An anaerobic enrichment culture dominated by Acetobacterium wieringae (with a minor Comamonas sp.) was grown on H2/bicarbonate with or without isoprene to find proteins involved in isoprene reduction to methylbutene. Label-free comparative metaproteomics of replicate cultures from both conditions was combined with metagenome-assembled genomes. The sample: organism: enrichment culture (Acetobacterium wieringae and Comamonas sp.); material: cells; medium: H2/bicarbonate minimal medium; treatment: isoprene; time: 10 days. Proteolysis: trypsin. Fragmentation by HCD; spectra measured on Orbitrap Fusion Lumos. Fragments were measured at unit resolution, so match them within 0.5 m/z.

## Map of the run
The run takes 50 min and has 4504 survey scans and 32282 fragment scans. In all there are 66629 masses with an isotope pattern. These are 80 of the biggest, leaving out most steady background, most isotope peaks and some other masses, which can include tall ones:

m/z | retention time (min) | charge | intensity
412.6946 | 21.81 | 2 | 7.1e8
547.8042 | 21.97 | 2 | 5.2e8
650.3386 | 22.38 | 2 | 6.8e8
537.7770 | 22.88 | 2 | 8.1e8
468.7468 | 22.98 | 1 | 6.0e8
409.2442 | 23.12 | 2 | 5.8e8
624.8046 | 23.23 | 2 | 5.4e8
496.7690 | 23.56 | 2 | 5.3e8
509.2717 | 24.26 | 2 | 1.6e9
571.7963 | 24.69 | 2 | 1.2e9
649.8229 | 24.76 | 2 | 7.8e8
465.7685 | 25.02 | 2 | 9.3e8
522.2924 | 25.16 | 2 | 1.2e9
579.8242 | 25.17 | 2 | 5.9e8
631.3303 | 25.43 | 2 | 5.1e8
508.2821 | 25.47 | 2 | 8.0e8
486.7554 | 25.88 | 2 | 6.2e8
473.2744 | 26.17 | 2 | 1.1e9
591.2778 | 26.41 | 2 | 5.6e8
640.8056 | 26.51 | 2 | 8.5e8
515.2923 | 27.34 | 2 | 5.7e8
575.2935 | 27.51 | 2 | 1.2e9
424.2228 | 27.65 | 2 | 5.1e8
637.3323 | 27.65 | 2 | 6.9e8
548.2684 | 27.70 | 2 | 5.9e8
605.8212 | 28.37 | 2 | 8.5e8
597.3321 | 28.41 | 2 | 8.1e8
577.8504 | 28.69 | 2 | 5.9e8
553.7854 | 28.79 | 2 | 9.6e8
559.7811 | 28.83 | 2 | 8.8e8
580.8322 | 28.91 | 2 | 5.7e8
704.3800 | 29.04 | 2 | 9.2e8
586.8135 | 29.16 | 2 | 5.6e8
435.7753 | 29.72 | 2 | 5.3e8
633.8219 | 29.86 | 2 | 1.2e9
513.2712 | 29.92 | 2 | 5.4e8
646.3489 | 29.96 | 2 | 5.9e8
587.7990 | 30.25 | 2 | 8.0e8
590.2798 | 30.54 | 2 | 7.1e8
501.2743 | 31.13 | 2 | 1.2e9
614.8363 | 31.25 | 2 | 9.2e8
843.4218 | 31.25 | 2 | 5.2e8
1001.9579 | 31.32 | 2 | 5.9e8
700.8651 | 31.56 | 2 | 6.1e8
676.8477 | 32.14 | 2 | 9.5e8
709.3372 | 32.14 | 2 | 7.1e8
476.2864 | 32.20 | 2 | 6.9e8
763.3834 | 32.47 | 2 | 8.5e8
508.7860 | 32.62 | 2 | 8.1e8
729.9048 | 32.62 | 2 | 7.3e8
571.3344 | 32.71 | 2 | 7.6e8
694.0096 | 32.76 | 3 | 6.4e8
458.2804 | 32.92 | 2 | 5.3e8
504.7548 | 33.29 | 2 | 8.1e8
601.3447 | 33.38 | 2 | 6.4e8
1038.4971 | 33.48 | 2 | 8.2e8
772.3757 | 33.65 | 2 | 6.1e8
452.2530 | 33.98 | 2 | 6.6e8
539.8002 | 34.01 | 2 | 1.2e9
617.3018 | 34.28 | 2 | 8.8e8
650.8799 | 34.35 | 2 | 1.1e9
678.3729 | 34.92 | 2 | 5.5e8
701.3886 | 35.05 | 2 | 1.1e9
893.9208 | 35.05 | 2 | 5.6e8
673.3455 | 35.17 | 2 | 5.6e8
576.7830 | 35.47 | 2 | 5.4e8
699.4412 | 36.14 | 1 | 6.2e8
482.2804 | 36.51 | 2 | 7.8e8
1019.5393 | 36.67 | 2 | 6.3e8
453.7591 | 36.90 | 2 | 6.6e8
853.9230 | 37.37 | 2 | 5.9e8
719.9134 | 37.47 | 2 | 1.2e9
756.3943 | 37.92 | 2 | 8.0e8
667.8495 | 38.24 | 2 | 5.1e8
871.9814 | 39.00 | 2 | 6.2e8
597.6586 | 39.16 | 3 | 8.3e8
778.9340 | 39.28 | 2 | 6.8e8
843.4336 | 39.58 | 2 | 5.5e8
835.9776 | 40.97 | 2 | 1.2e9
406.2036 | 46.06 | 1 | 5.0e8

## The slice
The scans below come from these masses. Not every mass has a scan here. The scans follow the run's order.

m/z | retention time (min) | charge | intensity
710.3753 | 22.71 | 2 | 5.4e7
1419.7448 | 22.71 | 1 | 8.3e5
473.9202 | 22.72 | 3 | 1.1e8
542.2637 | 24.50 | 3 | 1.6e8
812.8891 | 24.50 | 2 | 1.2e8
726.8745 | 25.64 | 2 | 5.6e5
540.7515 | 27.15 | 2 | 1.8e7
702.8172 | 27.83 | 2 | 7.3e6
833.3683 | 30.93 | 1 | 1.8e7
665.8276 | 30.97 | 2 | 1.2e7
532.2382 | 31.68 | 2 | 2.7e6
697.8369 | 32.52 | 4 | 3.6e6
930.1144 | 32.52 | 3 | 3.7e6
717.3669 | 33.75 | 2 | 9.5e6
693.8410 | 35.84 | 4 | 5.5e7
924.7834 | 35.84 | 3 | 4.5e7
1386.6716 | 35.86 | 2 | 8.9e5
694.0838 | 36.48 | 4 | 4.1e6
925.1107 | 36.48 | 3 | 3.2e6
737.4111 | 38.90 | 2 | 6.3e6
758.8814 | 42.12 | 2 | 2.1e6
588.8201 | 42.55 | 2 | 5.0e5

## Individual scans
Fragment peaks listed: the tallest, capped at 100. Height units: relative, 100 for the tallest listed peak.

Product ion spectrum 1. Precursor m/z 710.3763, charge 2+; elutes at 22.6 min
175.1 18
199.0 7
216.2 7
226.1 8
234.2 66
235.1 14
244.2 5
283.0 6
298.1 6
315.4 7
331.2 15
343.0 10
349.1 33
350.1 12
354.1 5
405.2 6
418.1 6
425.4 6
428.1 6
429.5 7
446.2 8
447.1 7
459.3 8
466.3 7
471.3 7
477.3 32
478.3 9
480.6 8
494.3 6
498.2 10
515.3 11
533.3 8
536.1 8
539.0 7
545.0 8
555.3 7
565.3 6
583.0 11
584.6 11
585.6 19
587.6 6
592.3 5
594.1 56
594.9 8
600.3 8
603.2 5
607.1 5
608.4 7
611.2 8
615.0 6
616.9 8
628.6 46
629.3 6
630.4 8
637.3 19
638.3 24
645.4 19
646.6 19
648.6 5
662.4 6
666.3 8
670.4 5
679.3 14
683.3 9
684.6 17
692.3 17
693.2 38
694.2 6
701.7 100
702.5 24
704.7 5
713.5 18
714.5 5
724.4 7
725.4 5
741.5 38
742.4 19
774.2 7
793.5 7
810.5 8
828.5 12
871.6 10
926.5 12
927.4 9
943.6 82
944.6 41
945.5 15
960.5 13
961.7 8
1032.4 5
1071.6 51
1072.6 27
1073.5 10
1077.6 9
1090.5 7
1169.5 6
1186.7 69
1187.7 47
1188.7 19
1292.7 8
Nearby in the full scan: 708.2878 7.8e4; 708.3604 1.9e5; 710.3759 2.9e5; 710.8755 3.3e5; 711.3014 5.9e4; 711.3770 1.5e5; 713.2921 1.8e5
Proposed peptides:
1. RGEATIISDKDSK - 0.99
Peak annotations: y2-H2O 216.2, y2 234.2, y3-H2O or y6-H2O²⁺ 331.2, y3 349.1, y4-H2O 459.3, y4 477.3, y4 iso1 478.3, b5-NH3 498.2, b5 515.3, y5 592.3, b11²⁺ 594.1, y6-NH3 662.4, y6 679.3, precursor-H2O²⁺ 701.7, a7 713.5, b7-NH3 724.4, b7 741.5, b7 iso1 742.4, b8-H2O 810.5, b8 828.5, b9-NH3 926.5, b9 943.6, b9 iso1 944.6, b10 1071.6, b10 iso1 1072.6, y10 1077.6, b11-NH3 1169.5, b11 1186.7, b11 iso1 1187.7

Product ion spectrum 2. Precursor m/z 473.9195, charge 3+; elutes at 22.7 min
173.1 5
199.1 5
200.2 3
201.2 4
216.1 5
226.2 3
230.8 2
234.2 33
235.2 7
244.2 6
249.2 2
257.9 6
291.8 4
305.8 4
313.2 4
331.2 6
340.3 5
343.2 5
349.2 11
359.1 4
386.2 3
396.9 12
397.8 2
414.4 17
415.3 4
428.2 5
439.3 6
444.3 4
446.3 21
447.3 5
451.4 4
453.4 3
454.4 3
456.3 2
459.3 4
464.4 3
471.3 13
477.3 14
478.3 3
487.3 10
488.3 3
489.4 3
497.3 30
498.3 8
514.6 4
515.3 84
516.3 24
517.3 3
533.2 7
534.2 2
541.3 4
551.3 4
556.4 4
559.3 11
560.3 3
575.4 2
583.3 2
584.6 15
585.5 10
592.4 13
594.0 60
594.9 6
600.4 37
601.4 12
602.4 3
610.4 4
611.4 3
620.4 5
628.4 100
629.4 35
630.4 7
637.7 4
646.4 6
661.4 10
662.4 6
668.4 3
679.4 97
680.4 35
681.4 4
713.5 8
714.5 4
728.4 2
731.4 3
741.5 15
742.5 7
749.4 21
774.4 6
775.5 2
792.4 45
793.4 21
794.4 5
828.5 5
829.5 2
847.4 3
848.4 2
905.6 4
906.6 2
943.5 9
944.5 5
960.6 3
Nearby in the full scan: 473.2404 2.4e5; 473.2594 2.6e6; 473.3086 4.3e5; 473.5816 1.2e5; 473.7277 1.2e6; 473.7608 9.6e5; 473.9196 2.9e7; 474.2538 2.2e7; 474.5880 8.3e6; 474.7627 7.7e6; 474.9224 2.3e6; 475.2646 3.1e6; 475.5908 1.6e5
The same neutral mass as scan 1, at another charge and at about the same time. Shared peaks include scan 1's b8, b9, b11²⁺, y2, y3, y4, y5 and y6.
Proposed peptides:
1. RGEATIISDKDSK - 0.99
Peak annotations: y2 234.2, b3 343.2, y3 349.2, y7²⁺ 396.9, b4 414.4, b4 iso1 415.3, y4-H2O 459.3, y4 477.3, y4 iso1 478.3, a5 487.3, b5-H2O 497.3, b5 515.3, b5 iso1 516.3, y5 592.4, b11²⁺ 594.0, b6 628.4, b6 iso1 629.4, y6-H2O 661.4, y6 679.4, y6 iso1 680.4, b7 741.5, b7 iso1 742.5, y7 792.4, y7 iso1 793.4, b8 828.5, b8 iso1 829.5, y8 905.6, y8 iso1 906.6, b9 943.5, b9 iso1 944.5

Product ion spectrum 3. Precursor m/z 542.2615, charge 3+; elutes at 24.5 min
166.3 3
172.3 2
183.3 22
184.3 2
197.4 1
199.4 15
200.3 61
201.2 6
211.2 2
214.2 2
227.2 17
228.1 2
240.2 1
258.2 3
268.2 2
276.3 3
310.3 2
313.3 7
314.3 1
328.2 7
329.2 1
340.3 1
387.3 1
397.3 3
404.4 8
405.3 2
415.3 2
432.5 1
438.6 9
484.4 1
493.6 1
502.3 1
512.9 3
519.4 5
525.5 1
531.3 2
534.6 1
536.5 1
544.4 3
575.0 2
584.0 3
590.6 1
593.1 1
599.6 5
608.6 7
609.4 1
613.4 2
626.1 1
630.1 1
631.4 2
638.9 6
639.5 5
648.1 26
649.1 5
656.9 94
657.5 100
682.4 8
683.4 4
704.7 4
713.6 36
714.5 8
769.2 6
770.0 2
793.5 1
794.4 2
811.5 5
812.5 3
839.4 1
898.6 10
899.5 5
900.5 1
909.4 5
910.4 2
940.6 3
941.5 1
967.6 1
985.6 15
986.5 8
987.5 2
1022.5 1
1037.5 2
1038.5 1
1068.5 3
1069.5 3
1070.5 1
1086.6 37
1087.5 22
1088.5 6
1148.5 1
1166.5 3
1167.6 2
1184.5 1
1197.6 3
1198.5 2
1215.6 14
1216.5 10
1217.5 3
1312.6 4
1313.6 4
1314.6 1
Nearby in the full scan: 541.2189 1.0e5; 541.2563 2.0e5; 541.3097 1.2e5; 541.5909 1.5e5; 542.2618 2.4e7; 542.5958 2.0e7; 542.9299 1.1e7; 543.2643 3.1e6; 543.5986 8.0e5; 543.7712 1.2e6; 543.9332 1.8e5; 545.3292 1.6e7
Proposed peptides:
1. AQIPETSSEYDKEK - 0.99
Peak annotations: a2 172.3, b2-NH3 183.3, b2 200.3, y2-H2O 258.2, y2 276.3, b3 313.3, y3 404.4, y3 iso1 405.3, y11³⁺ 438.6, y4 519.4, y10²⁺ 608.6, y11-H2O²⁺ 648.1, y11²⁺ 656.9, y5 682.4, y5 iso1 683.4, y12²⁺ 713.6, y6 811.5, y6 iso1 812.5, y7 898.6, y7 iso1 899.5, y8 985.6, y8 iso1 986.5, y9 1086.6, y9 iso1 1087.5, y10 1215.6, y10 iso1 1216.5, y11 1312.6, y11 iso1 1313.6

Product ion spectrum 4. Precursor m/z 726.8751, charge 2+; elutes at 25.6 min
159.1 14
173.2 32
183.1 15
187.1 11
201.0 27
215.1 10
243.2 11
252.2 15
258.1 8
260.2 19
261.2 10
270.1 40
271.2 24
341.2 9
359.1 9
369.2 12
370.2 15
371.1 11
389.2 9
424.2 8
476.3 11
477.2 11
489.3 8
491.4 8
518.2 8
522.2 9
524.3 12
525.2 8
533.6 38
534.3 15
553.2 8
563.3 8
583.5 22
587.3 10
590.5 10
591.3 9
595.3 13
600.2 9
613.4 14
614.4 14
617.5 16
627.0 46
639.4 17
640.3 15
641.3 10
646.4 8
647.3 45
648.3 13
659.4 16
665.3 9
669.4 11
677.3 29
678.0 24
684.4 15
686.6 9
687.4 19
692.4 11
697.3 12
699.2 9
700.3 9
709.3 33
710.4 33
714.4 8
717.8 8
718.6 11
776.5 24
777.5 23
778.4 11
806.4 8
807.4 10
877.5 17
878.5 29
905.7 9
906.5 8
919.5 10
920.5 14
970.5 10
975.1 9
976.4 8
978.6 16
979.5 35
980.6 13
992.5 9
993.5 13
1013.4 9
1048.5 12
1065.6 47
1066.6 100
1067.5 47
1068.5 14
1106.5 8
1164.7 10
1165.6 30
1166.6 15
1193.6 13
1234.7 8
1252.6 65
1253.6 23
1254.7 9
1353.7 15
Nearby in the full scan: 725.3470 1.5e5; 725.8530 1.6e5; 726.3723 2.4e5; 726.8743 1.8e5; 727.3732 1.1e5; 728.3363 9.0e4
Proposed peptides: no peptide assigned

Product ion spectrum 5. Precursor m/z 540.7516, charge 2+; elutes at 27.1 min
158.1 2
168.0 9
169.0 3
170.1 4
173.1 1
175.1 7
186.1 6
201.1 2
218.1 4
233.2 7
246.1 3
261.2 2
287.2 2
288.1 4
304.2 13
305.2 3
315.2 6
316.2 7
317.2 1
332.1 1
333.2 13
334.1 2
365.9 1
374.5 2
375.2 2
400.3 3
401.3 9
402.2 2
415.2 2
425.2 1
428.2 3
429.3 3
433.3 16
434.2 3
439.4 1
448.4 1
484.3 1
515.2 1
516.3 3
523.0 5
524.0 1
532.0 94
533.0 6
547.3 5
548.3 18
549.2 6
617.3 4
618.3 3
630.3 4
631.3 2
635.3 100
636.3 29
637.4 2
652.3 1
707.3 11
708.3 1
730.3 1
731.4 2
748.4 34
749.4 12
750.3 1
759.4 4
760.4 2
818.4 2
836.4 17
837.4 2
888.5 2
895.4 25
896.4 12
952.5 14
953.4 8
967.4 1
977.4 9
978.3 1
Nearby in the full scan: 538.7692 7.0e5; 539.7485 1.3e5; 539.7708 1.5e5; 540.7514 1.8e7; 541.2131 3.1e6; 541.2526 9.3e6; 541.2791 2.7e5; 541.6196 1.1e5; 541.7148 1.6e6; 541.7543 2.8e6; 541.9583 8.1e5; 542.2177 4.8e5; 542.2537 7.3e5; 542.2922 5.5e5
Proposed peptides:
1. QGFISDEER - 0.99
Peak annotations: b2-H2O 168.0, y1 175.1, b2 186.1, y2-NH3 287.2, y2 304.2, b3-H2O 315.2, b3-NH3 316.2, b3 333.2, b4-H2O 428.2, y3 433.3, y3 iso1 434.2, b5-NH3 516.3, precursor-H2O²⁺ 532.0, y4 548.3, y4 iso1 549.2, y5-H2O 617.3, b6-H2O 630.3, y5 635.3, y5 iso1 636.3, y6-NH3 731.4, y6 748.4, y6 iso1 749.4, b7-H2O 759.4, b8-H2O 888.5, y7 895.4, y7 iso1 896.4, y8 952.5, y8 iso1 953.4

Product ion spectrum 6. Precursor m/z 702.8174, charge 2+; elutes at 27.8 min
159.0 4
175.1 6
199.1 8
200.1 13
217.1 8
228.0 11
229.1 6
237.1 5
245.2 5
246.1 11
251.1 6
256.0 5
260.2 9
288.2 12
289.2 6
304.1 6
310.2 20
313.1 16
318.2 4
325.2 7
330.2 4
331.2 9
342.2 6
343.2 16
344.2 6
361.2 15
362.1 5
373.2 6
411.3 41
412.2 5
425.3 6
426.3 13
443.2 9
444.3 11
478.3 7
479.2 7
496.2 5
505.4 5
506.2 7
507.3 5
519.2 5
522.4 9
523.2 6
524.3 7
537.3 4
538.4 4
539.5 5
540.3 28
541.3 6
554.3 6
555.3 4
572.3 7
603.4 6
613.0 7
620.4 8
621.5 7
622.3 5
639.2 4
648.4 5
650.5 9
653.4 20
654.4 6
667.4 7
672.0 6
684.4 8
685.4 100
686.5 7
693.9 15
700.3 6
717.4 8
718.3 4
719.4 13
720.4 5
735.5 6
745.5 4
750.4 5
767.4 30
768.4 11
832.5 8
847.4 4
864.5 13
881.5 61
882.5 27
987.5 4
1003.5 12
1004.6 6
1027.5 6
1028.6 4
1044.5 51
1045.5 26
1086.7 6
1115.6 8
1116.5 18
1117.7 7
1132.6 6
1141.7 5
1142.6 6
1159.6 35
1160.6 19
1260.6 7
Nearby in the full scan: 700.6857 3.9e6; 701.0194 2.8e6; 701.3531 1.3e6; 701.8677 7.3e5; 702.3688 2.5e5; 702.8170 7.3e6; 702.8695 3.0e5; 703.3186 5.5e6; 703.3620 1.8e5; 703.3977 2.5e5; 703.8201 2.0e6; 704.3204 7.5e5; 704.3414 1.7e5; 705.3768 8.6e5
Proposed peptides:
1. SGTDYNNLETYK - 0.99
Peak annotations: b3-H2O 228.0, b3 246.1, y2 310.2, b4-H2O 343.2, b4 361.2, y3 411.3, y3 iso1 412.2, a5 496.2, b5-H2O 506.2, b5 524.3, y4 540.3, y4 iso1 541.3, y11-H2O²⁺ 650.5, y5 653.4, y5 iso1 654.4, precursor-H2O²⁺ 693.9, y6-NH3 750.4, y6 767.4, y6 iso1 768.4, b8-H2O 847.4, y7-NH3 864.5, y7 881.5, y7 iso1 882.5, y8-NH3 1027.5, y8-NH3 iso1 1028.6, y8 1044.5, y8 iso1 1045.5, y9-NH3 1142.6, y9 1159.6, y9 iso1 1160.6, y10 1260.6

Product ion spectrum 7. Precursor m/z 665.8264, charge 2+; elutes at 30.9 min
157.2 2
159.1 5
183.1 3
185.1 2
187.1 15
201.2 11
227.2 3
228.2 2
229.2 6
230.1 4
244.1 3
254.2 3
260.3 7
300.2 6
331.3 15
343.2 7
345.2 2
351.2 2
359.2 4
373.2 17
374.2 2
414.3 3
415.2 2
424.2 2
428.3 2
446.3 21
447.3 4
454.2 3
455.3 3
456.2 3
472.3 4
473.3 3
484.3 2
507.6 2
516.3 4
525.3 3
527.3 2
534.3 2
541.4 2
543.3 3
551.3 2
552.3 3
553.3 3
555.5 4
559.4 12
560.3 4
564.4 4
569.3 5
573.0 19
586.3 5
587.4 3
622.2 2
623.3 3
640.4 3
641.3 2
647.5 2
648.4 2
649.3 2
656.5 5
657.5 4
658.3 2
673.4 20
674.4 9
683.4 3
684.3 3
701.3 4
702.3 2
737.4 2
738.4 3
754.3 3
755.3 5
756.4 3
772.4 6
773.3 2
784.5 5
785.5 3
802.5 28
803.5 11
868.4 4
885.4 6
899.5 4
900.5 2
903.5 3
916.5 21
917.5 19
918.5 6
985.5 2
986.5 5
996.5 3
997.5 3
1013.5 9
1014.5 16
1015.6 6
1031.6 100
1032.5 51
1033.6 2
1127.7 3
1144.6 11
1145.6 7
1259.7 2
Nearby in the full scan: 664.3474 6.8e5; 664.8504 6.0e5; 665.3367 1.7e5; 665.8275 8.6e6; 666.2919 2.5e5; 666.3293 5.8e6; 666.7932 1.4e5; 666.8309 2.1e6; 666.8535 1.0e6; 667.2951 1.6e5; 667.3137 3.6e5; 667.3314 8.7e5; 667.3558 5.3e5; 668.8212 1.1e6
Proposed peptides:
1. ADLNN[Deamidated]ENLDALK - 0.65
2. ADLN[Deamidated]NENLDALK - 0.25
3. ADLNNEN[Deamidated]LDALK - 0.10
Localization is not certain.
Peak annotations for the leading candidate: a2 159.1, b2 187.1, y2 260.3, b3 300.2, y3 331.3, b4 414.3, y4-H2O 428.3, y4 446.3, y4 iso1 447.3, y5-H2O 541.4, y5 559.4, y5 iso1 560.3, y10²⁺ 573.0, b6-H2O 640.4, y6 673.4, y6 iso1 674.4, b7-H2O 754.3, b7-NH3 755.3, b7-NH3 iso1 756.4, b7 772.4, b7 iso1 773.3, y7-H2O 784.5, y7 802.5, y7 iso1 803.5, b8-NH3 868.4, b8 885.4, y8-H2O 899.5, y8 917.5, y8 iso1 918.5, y9-H2O 1013.5, y9-NH3 1014.5, y9-NH3 iso1 1015.6, y9 1031.6, y9 iso1 1032.5, y10-NH3 1127.7, y10 1144.6, y10 iso1 1145.6, y11 1259.7

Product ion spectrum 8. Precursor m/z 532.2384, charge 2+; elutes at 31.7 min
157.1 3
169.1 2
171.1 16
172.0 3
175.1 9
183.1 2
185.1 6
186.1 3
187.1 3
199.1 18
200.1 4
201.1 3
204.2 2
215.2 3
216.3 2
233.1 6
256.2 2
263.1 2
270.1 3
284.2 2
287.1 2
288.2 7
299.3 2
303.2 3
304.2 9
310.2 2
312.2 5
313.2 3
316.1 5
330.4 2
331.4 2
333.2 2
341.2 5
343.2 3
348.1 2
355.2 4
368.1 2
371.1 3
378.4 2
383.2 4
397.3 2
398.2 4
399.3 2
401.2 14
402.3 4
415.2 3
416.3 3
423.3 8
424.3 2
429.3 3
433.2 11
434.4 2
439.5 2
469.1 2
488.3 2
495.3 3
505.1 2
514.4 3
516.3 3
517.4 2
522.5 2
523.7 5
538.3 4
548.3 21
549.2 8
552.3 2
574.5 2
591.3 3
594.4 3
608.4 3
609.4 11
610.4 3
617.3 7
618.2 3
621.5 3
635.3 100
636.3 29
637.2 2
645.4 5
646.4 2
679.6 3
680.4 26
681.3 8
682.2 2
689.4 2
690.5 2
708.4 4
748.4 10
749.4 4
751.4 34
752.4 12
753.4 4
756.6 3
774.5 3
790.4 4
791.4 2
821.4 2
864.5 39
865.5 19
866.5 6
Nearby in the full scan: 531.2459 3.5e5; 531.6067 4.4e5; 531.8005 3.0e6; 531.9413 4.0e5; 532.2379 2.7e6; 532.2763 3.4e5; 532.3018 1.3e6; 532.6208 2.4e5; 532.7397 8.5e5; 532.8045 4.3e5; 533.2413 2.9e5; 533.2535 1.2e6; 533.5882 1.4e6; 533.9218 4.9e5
Relative to scan 5, the neutral mass is about 17.03 Da lighter. The peaks in common include that scan's y1, y2, y3, y4, y5 and y6. Shifted by that mass: that scan's b2 to 169.1, b3 to 316.1.
Proposed peptides:
1. [Gln->pyro-Glu]-QGFISDEER - 0.99
Peak annotations: y1-H2O 157.1, b2 169.1, y1 175.1, a3 288.2, y2 304.2, b3 316.1, a4 401.2, y3-H2O 415.2, b4 429.3, y3 433.2, y3 iso1 434.4, b5 516.3, y4 548.3, y4 iso1 549.2, y5 635.3, y5 iso1 636.3, y6 748.4, y6 iso1 749.4

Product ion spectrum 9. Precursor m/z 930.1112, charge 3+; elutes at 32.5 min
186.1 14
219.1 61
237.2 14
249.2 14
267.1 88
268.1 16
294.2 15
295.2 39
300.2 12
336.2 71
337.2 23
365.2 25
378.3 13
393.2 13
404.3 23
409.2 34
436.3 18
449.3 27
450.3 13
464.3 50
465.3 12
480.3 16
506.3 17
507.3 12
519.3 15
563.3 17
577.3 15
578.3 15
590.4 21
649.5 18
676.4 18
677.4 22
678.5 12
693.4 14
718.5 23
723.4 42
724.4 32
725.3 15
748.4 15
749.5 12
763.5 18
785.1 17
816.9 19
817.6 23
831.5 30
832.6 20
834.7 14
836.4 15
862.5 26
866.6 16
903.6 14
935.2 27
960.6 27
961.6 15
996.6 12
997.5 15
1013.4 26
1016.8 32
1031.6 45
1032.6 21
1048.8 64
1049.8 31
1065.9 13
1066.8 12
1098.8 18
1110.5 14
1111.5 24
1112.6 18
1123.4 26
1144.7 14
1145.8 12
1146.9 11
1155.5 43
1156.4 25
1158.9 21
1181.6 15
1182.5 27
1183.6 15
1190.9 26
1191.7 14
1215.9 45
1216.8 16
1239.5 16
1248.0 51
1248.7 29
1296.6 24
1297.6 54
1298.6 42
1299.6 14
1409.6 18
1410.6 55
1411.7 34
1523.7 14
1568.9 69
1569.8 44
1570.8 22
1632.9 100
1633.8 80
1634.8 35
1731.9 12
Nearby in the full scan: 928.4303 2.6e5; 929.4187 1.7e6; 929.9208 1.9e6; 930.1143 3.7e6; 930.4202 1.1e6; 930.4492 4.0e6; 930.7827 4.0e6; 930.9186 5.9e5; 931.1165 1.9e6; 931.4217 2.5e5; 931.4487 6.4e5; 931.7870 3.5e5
Proposed peptides:
1. YMNANVAGVHVPDEM[Oxidation]IAELQADKEK - 0.99
Peak annotations: a2 267.1, b2 295.2, y3 404.3, b3 409.2, b4 480.3, y4 519.3, b5-NH3 577.3, y5 590.4, b6 693.4, y6 718.5, y14²⁺ 816.9, y7 831.5, y7 iso1 832.6, y15²⁺ 866.6, y16²⁺ 935.2, y8 960.6, y8 iso1 961.6, y18²⁺ 1013.4, y9 1031.6, y9 iso1 1032.6, y19²⁺ 1048.8, y10 1144.7, y10 iso1 1145.8, y21²⁺ 1155.5, y22²⁺ 1190.9, y23²⁺ 1248.0, y14 1632.9, y14 iso1 1633.8, y15 1731.9

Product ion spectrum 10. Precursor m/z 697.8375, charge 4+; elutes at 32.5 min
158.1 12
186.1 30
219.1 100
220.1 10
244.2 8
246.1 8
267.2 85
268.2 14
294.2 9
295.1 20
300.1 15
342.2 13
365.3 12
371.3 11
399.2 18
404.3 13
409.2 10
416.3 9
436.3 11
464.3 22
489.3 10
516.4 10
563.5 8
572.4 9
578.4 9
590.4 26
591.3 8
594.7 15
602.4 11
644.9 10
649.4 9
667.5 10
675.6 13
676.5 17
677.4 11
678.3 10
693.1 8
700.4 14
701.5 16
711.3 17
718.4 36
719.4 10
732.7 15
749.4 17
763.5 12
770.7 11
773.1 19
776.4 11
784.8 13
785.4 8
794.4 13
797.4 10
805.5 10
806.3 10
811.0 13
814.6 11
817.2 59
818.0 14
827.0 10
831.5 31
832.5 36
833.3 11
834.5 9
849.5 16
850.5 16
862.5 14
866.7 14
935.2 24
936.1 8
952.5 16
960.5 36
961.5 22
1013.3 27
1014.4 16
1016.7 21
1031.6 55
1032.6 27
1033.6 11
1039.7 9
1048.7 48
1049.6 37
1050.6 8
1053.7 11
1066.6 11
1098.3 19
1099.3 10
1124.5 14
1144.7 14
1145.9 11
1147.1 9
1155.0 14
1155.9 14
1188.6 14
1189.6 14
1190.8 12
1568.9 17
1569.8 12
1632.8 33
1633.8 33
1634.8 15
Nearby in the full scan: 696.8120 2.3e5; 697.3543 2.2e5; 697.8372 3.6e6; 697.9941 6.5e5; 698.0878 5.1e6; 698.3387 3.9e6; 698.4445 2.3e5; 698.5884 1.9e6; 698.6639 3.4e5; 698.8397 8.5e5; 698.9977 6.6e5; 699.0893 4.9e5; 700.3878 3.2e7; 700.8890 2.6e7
The same neutral mass as scan 9, in a different charge state and at about the same time. Recurring here: that scan's y9, y10, y14, y14²⁺, y15²⁺, y16²⁺, y18²⁺ and y19²⁺.
Proposed peptides:
1. YMNANVAGVHVPDEM[Oxidation]IAELQADKEK - 0.99
Peak annotations: a2 267.2, b2 295.1, y3 404.3, b3 409.2, y7²⁺ 416.3, y9²⁺ 516.4, y5 590.4, y5 iso1 591.3, y6-H2O 700.4, y6 718.4, y6 iso1 719.4, b14²⁺ 749.4, y14²⁺ 817.2, y7 831.5, y23³⁺ 832.5, y15²⁺ 866.7, y16²⁺ 935.2, y8 960.5, y8 iso1 961.5, y18²⁺ 1013.3, y9 1031.6, y9 iso1 1032.6, y19²⁺ 1048.7, y20²⁺ 1098.3, y10 1144.7, y14 1632.8, y14 iso1 1633.8

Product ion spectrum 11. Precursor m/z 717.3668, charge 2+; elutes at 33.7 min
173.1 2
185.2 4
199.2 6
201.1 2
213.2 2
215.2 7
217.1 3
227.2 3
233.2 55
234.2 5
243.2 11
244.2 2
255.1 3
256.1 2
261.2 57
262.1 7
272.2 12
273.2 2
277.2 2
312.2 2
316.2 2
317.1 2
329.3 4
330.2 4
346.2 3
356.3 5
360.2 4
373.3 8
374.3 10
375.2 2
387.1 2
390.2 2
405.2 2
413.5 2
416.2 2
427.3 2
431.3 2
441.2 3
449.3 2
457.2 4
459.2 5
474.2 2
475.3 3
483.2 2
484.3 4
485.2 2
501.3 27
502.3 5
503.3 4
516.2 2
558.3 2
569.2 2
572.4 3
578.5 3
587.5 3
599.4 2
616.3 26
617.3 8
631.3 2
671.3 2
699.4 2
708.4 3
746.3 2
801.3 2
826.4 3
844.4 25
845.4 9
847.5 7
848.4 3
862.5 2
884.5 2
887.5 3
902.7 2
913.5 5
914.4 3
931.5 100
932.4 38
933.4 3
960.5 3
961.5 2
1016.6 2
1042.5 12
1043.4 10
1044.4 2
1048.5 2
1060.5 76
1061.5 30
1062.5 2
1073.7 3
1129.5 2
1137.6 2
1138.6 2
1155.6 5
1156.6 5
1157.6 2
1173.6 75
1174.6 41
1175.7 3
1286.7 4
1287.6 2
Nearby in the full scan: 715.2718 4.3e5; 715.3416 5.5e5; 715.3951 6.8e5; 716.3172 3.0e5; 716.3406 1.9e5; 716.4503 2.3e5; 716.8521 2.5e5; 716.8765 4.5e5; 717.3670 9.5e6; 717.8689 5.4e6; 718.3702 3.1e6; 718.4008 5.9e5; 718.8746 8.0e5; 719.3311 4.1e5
Proposed peptides:
1. FLLESEVDQTPR - 0.99
Peak annotations: a2 233.2, b2-H2O 243.2, y2-NH3 255.1, b2 261.2, y2 272.2, y3 373.3, b3 374.3, b3 iso1 375.2, a4 475.3, y4-H2O 483.2, y4-NH3 484.3, y4 501.3, y4 iso1 502.3, b4 503.3, b5-H2O 572.4, y5 616.3, y5 iso1 617.3, precursor-H2O²⁺ 708.4, y7-H2O 826.4, y7 844.4, y7 iso1 845.4, y8-H2O 913.5, y8 931.5, y8 iso1 932.4, b8 933.4, y9-H2O 1042.5, y9-H2O iso1 1043.4, y9 1060.5, y10-H2O 1155.6, y10 1173.6, y10 iso1 1174.6, y11 1286.7, y11 iso1 1287.6

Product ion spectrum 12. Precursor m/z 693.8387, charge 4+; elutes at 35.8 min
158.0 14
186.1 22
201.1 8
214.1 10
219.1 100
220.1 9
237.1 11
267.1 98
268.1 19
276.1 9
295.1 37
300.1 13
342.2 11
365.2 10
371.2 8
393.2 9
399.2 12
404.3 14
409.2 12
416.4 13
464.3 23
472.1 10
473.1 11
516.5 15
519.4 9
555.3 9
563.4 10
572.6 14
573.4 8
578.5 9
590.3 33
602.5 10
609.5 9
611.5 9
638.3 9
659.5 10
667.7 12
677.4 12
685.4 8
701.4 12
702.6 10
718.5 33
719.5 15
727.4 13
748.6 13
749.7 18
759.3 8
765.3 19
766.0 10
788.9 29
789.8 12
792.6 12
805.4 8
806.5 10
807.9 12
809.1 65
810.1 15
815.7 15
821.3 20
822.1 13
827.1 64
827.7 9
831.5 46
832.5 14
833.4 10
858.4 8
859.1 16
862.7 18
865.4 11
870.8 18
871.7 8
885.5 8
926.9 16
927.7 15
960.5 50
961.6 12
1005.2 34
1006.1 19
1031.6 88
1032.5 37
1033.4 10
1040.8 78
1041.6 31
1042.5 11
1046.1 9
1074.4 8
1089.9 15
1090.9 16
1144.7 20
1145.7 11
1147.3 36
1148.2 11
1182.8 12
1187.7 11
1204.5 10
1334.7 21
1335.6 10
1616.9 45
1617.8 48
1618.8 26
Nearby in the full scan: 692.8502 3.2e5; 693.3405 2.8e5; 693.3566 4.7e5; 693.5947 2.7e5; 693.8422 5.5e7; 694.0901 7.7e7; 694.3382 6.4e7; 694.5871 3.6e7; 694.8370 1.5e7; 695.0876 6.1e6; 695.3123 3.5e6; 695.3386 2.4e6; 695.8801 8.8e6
Relative to scan 9, the neutral mass is about 15.99 Da lighter. Recurring here: that scan's y3, y4, y5, y6, y7, y8, y9 and y10. Shifted by that mass, divided by the ion's charge: that scan's y14 to 1616.9, y14²⁺ to 809.1, y15²⁺ to 858.4, y16²⁺ to 926.9, y18²⁺ to 1005.2.
Proposed peptides:
1. YMNANVAGVHVPDEMIAELQADKEK - 0.99
Peak annotations: a2 267.1, y2 276.1, b2 295.1, y3 404.3, b3 409.2, y7²⁺ 416.4, y9²⁺ 516.5, y4 519.4, y5 590.3, y6 718.5, y6 iso1 719.5, y20³⁺ 727.4, b14²⁺ 749.7, y14²⁺ 809.1, b8 821.3, b8 iso1 822.1, y23³⁺ 827.1, y7 831.5, y7 iso1 832.5, y15²⁺ 858.4, y16²⁺ 926.9, y8 960.5, y8 iso1 961.6, y18²⁺ 1005.2, y9 1031.6, y9 iso1 1032.5, y19²⁺ 1040.8, y10 1144.7, y10 iso1 1145.7, y21²⁺ 1147.3, y22²⁺ 1182.8, y14 1616.9, y14 iso1 1617.8

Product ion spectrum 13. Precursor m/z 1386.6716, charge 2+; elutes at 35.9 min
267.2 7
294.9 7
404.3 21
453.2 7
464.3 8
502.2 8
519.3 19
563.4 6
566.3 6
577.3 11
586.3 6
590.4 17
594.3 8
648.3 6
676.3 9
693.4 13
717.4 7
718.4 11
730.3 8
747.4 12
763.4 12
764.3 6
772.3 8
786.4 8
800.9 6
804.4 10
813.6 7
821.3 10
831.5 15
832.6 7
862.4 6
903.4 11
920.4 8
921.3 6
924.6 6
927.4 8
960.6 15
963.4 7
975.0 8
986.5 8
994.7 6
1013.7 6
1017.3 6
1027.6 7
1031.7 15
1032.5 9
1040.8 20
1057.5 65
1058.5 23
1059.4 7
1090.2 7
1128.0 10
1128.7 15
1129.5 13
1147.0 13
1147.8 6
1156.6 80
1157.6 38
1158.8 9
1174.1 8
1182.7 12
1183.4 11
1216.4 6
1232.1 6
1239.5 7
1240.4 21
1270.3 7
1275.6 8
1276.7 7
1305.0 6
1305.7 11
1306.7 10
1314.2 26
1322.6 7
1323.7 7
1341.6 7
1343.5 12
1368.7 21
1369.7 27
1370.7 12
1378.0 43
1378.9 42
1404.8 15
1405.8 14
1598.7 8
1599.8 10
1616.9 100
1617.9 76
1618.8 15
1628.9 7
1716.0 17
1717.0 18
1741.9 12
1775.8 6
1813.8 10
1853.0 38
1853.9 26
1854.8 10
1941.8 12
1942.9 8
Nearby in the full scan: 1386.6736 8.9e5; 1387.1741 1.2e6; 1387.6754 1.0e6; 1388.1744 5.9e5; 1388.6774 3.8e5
Same neutral mass as scan 12, in a different charge state and at about the same time. Recurring here: that scan's y5, y6, y7, y8, y9, y14, y19²⁺ and y22²⁺.
Proposed peptides:
1. YMNANVAGVHVPDEMIAELQADKEK - 0.99
Peak annotations: a2 267.2, y3 404.3, y4 519.3, a5 566.3, b5-NH3 577.3, y5 590.4, b5 594.3, b6-NH3 676.3, b6 693.4, y6 718.4, b7-NH3 747.4, b8-NH3 804.4, y7-H2O 813.6, b8 821.3, y7 831.5, y7 iso1 832.6, b9-NH3 903.4, b9 920.4, y8 960.6, y9-H2O 1013.7, y9 1031.7, y9 iso1 1032.5, y19²⁺ 1040.8, b10 1057.5, b10 iso1 1058.5, y20²⁺ 1090.2, b11 1156.6, b11 iso1 1157.6, y22²⁺ 1182.7, y11 1275.6, y11 iso1 1276.7, b13 1368.7, precursor-H2O²⁺ 1378.0, y12 1404.8, y12 iso1 1405.8, y14-NH3 1599.8, y14 1616.9, y14 iso1 1617.9, b15 1628.9, y15 1716.0, y15 iso1 1717.0, b16 1741.9, y16 1853.0, y16 iso1 1853.9, b18 1941.8, b18 iso1 1942.9

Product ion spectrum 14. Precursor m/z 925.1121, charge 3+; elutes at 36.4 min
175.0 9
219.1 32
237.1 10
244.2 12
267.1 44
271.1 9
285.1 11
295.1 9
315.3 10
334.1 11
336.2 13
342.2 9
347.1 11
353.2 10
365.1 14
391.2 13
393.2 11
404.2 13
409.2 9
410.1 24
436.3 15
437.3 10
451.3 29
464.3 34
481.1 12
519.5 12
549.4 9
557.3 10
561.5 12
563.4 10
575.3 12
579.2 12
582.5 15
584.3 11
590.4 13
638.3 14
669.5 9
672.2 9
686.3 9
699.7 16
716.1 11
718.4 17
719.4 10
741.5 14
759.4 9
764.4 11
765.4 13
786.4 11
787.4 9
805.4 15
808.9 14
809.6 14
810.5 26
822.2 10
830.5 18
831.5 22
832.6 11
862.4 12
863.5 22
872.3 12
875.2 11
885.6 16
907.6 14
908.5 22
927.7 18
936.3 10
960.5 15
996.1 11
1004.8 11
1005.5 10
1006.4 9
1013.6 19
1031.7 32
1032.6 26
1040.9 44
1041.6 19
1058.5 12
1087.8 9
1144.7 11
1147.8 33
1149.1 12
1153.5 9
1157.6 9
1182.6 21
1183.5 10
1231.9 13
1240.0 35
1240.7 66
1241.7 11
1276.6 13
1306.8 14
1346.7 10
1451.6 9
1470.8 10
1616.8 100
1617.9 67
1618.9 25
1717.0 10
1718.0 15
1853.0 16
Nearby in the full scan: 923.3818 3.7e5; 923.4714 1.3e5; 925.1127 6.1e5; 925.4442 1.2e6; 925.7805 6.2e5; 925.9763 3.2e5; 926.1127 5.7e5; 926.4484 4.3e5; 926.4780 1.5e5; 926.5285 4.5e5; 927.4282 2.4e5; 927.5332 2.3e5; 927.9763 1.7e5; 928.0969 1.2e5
Against scan 13, this peptide measures about 0.99 Da heavier. Shared peaks include scan 13's y6, y7, y8, y9, y14, y16, y19²⁺ and y22²⁺.
Proposed peptides:
1. YMN[Deamidated]ANVAGVHVPDEMIAELQADKEK - 0.90
2. YMNAN[Deamidated]VAGVHVPDEMIAELQADKEK - 0.05
Localization is not certain.
Peak annotations for the leading candidate: a2 267.1, b2 295.1, y3 404.2, b3 410.1, b4 481.1, y5 590.4, y11²⁺ 638.3, y6 718.4, y6 iso1 719.4, b7 765.4, y14²⁺ 808.9, y7 831.5, y7 iso1 832.6, b17²⁺ 907.6, y8 960.5, y9-H2O 1013.6, y9 1031.7, y9 iso1 1032.6, y19²⁺ 1040.9, b10 1058.5, y10 1144.7, b11 1157.6, y22²⁺ 1182.6, y23²⁺ 1240.0, y14 1616.8, y14 iso1 1617.9, y16 1853.0

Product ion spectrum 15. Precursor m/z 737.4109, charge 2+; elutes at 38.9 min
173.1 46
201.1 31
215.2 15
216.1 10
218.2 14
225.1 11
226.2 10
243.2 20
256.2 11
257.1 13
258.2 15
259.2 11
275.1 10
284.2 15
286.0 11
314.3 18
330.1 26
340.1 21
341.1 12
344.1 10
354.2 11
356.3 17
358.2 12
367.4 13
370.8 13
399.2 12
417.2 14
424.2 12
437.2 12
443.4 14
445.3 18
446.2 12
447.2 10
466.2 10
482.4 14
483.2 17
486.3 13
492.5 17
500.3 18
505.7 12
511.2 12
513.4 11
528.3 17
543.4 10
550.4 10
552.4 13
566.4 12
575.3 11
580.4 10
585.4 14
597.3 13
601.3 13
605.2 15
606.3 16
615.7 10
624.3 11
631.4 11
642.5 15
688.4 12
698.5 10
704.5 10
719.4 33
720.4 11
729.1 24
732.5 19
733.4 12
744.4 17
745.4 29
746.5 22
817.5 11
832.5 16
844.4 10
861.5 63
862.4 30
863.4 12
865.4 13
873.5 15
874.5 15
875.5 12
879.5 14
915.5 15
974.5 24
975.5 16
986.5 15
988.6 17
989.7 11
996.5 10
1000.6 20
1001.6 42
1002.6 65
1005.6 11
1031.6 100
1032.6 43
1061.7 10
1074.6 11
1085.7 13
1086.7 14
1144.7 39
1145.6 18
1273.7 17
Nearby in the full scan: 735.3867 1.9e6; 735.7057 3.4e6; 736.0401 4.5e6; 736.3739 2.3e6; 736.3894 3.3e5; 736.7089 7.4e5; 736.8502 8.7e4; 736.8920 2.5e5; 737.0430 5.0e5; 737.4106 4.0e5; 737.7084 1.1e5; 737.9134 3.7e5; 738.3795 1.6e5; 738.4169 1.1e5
Proposed peptides:
1. SIELGLETLTIER - 0.99
Peak annotations: a2 173.1, b2 201.1, b3 330.1, y3-H2O 399.2, y3 417.2, b4 443.4, b5-H2O 482.4, b5 500.3, y5 631.4, y6 732.5, y6 iso1 733.4, y7 861.5, y7 iso1 862.4, y8 974.5, y8 iso1 975.5, y9 1031.6, y9 iso1 1032.6, y10 1144.7, y10 iso1 1145.6, y11 1273.7

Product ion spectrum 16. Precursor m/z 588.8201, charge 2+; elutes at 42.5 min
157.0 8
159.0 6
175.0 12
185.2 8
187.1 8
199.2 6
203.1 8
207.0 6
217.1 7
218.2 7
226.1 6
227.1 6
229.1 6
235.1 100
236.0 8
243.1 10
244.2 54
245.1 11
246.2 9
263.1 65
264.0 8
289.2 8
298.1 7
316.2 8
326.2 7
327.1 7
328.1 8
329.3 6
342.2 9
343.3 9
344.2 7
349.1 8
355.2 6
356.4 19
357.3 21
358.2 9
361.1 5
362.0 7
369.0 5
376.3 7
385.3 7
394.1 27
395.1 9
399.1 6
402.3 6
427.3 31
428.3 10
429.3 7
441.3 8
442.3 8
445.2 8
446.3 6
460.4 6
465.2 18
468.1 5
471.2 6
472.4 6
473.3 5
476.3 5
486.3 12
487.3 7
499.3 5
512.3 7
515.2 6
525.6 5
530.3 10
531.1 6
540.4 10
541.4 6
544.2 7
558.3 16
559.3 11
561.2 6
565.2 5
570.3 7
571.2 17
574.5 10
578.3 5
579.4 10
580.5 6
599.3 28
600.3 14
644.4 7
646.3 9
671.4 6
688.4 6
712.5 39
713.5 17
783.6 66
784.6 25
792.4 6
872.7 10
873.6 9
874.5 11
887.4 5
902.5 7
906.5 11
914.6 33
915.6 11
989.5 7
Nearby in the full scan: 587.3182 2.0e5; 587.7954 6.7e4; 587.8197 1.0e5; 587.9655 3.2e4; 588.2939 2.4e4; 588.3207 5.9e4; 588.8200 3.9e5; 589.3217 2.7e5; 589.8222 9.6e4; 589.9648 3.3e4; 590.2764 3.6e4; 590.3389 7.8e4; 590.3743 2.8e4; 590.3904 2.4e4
Proposed peptides:
1. DFMAILEIPK - 0.99
Peak annotations: y2-NH3 227.1, a2 235.1, y2 244.2, b2 263.1, y3 357.3, b3 394.1, b3 iso1 395.1, b4 465.2, y4 486.3, b5 578.3, y5 599.3, y5 iso1 600.3, y6 712.5, y6 iso1 713.5, y7 783.6, y7 iso1 784.6, a7 792.4, y8 914.6, y8 iso1 915.6

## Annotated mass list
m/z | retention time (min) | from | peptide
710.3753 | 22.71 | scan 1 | RGEATIISDKDSK
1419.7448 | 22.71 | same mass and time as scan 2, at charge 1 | RGEATIISDKDSK
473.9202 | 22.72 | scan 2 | RGEATIISDKDSK
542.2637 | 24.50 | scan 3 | AQIPETSSEYDKEK
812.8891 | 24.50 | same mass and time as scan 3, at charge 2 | AQIPETSSEYDKEK
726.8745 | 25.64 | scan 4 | unknown
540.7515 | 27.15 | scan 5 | QGFISDEER
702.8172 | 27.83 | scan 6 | SGTDYNNLETYK
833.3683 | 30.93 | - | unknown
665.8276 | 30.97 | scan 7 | ADLNN[Deamidated]ENLDALK (site uncertain)
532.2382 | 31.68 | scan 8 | [Gln->pyro-Glu]-QGFISDEER
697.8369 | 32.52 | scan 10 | YMNANVAGVHVPDEM[Oxidation]IAELQADKEK
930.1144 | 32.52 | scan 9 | YMNANVAGVHVPDEM[Oxidation]IAELQADKEK
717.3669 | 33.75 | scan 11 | FLLESEVDQTPR
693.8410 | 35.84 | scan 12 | YMNANVAGVHVPDEMIAELQADKEK
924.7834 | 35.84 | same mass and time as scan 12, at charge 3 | YMNANVAGVHVPDEMIAELQADKEK
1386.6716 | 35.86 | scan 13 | YMNANVAGVHVPDEMIAELQADKEK
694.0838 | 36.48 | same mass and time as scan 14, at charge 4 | YMN[Deamidated]ANVAGVHVPDEMIAELQADKEK (site uncertain)
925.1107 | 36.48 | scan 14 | YMN[Deamidated]ANVAGVHVPDEMIAELQADKEK (site uncertain)
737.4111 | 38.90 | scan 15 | SIELGLETLTIER
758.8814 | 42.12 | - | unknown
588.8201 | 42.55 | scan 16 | DFMAILEIPK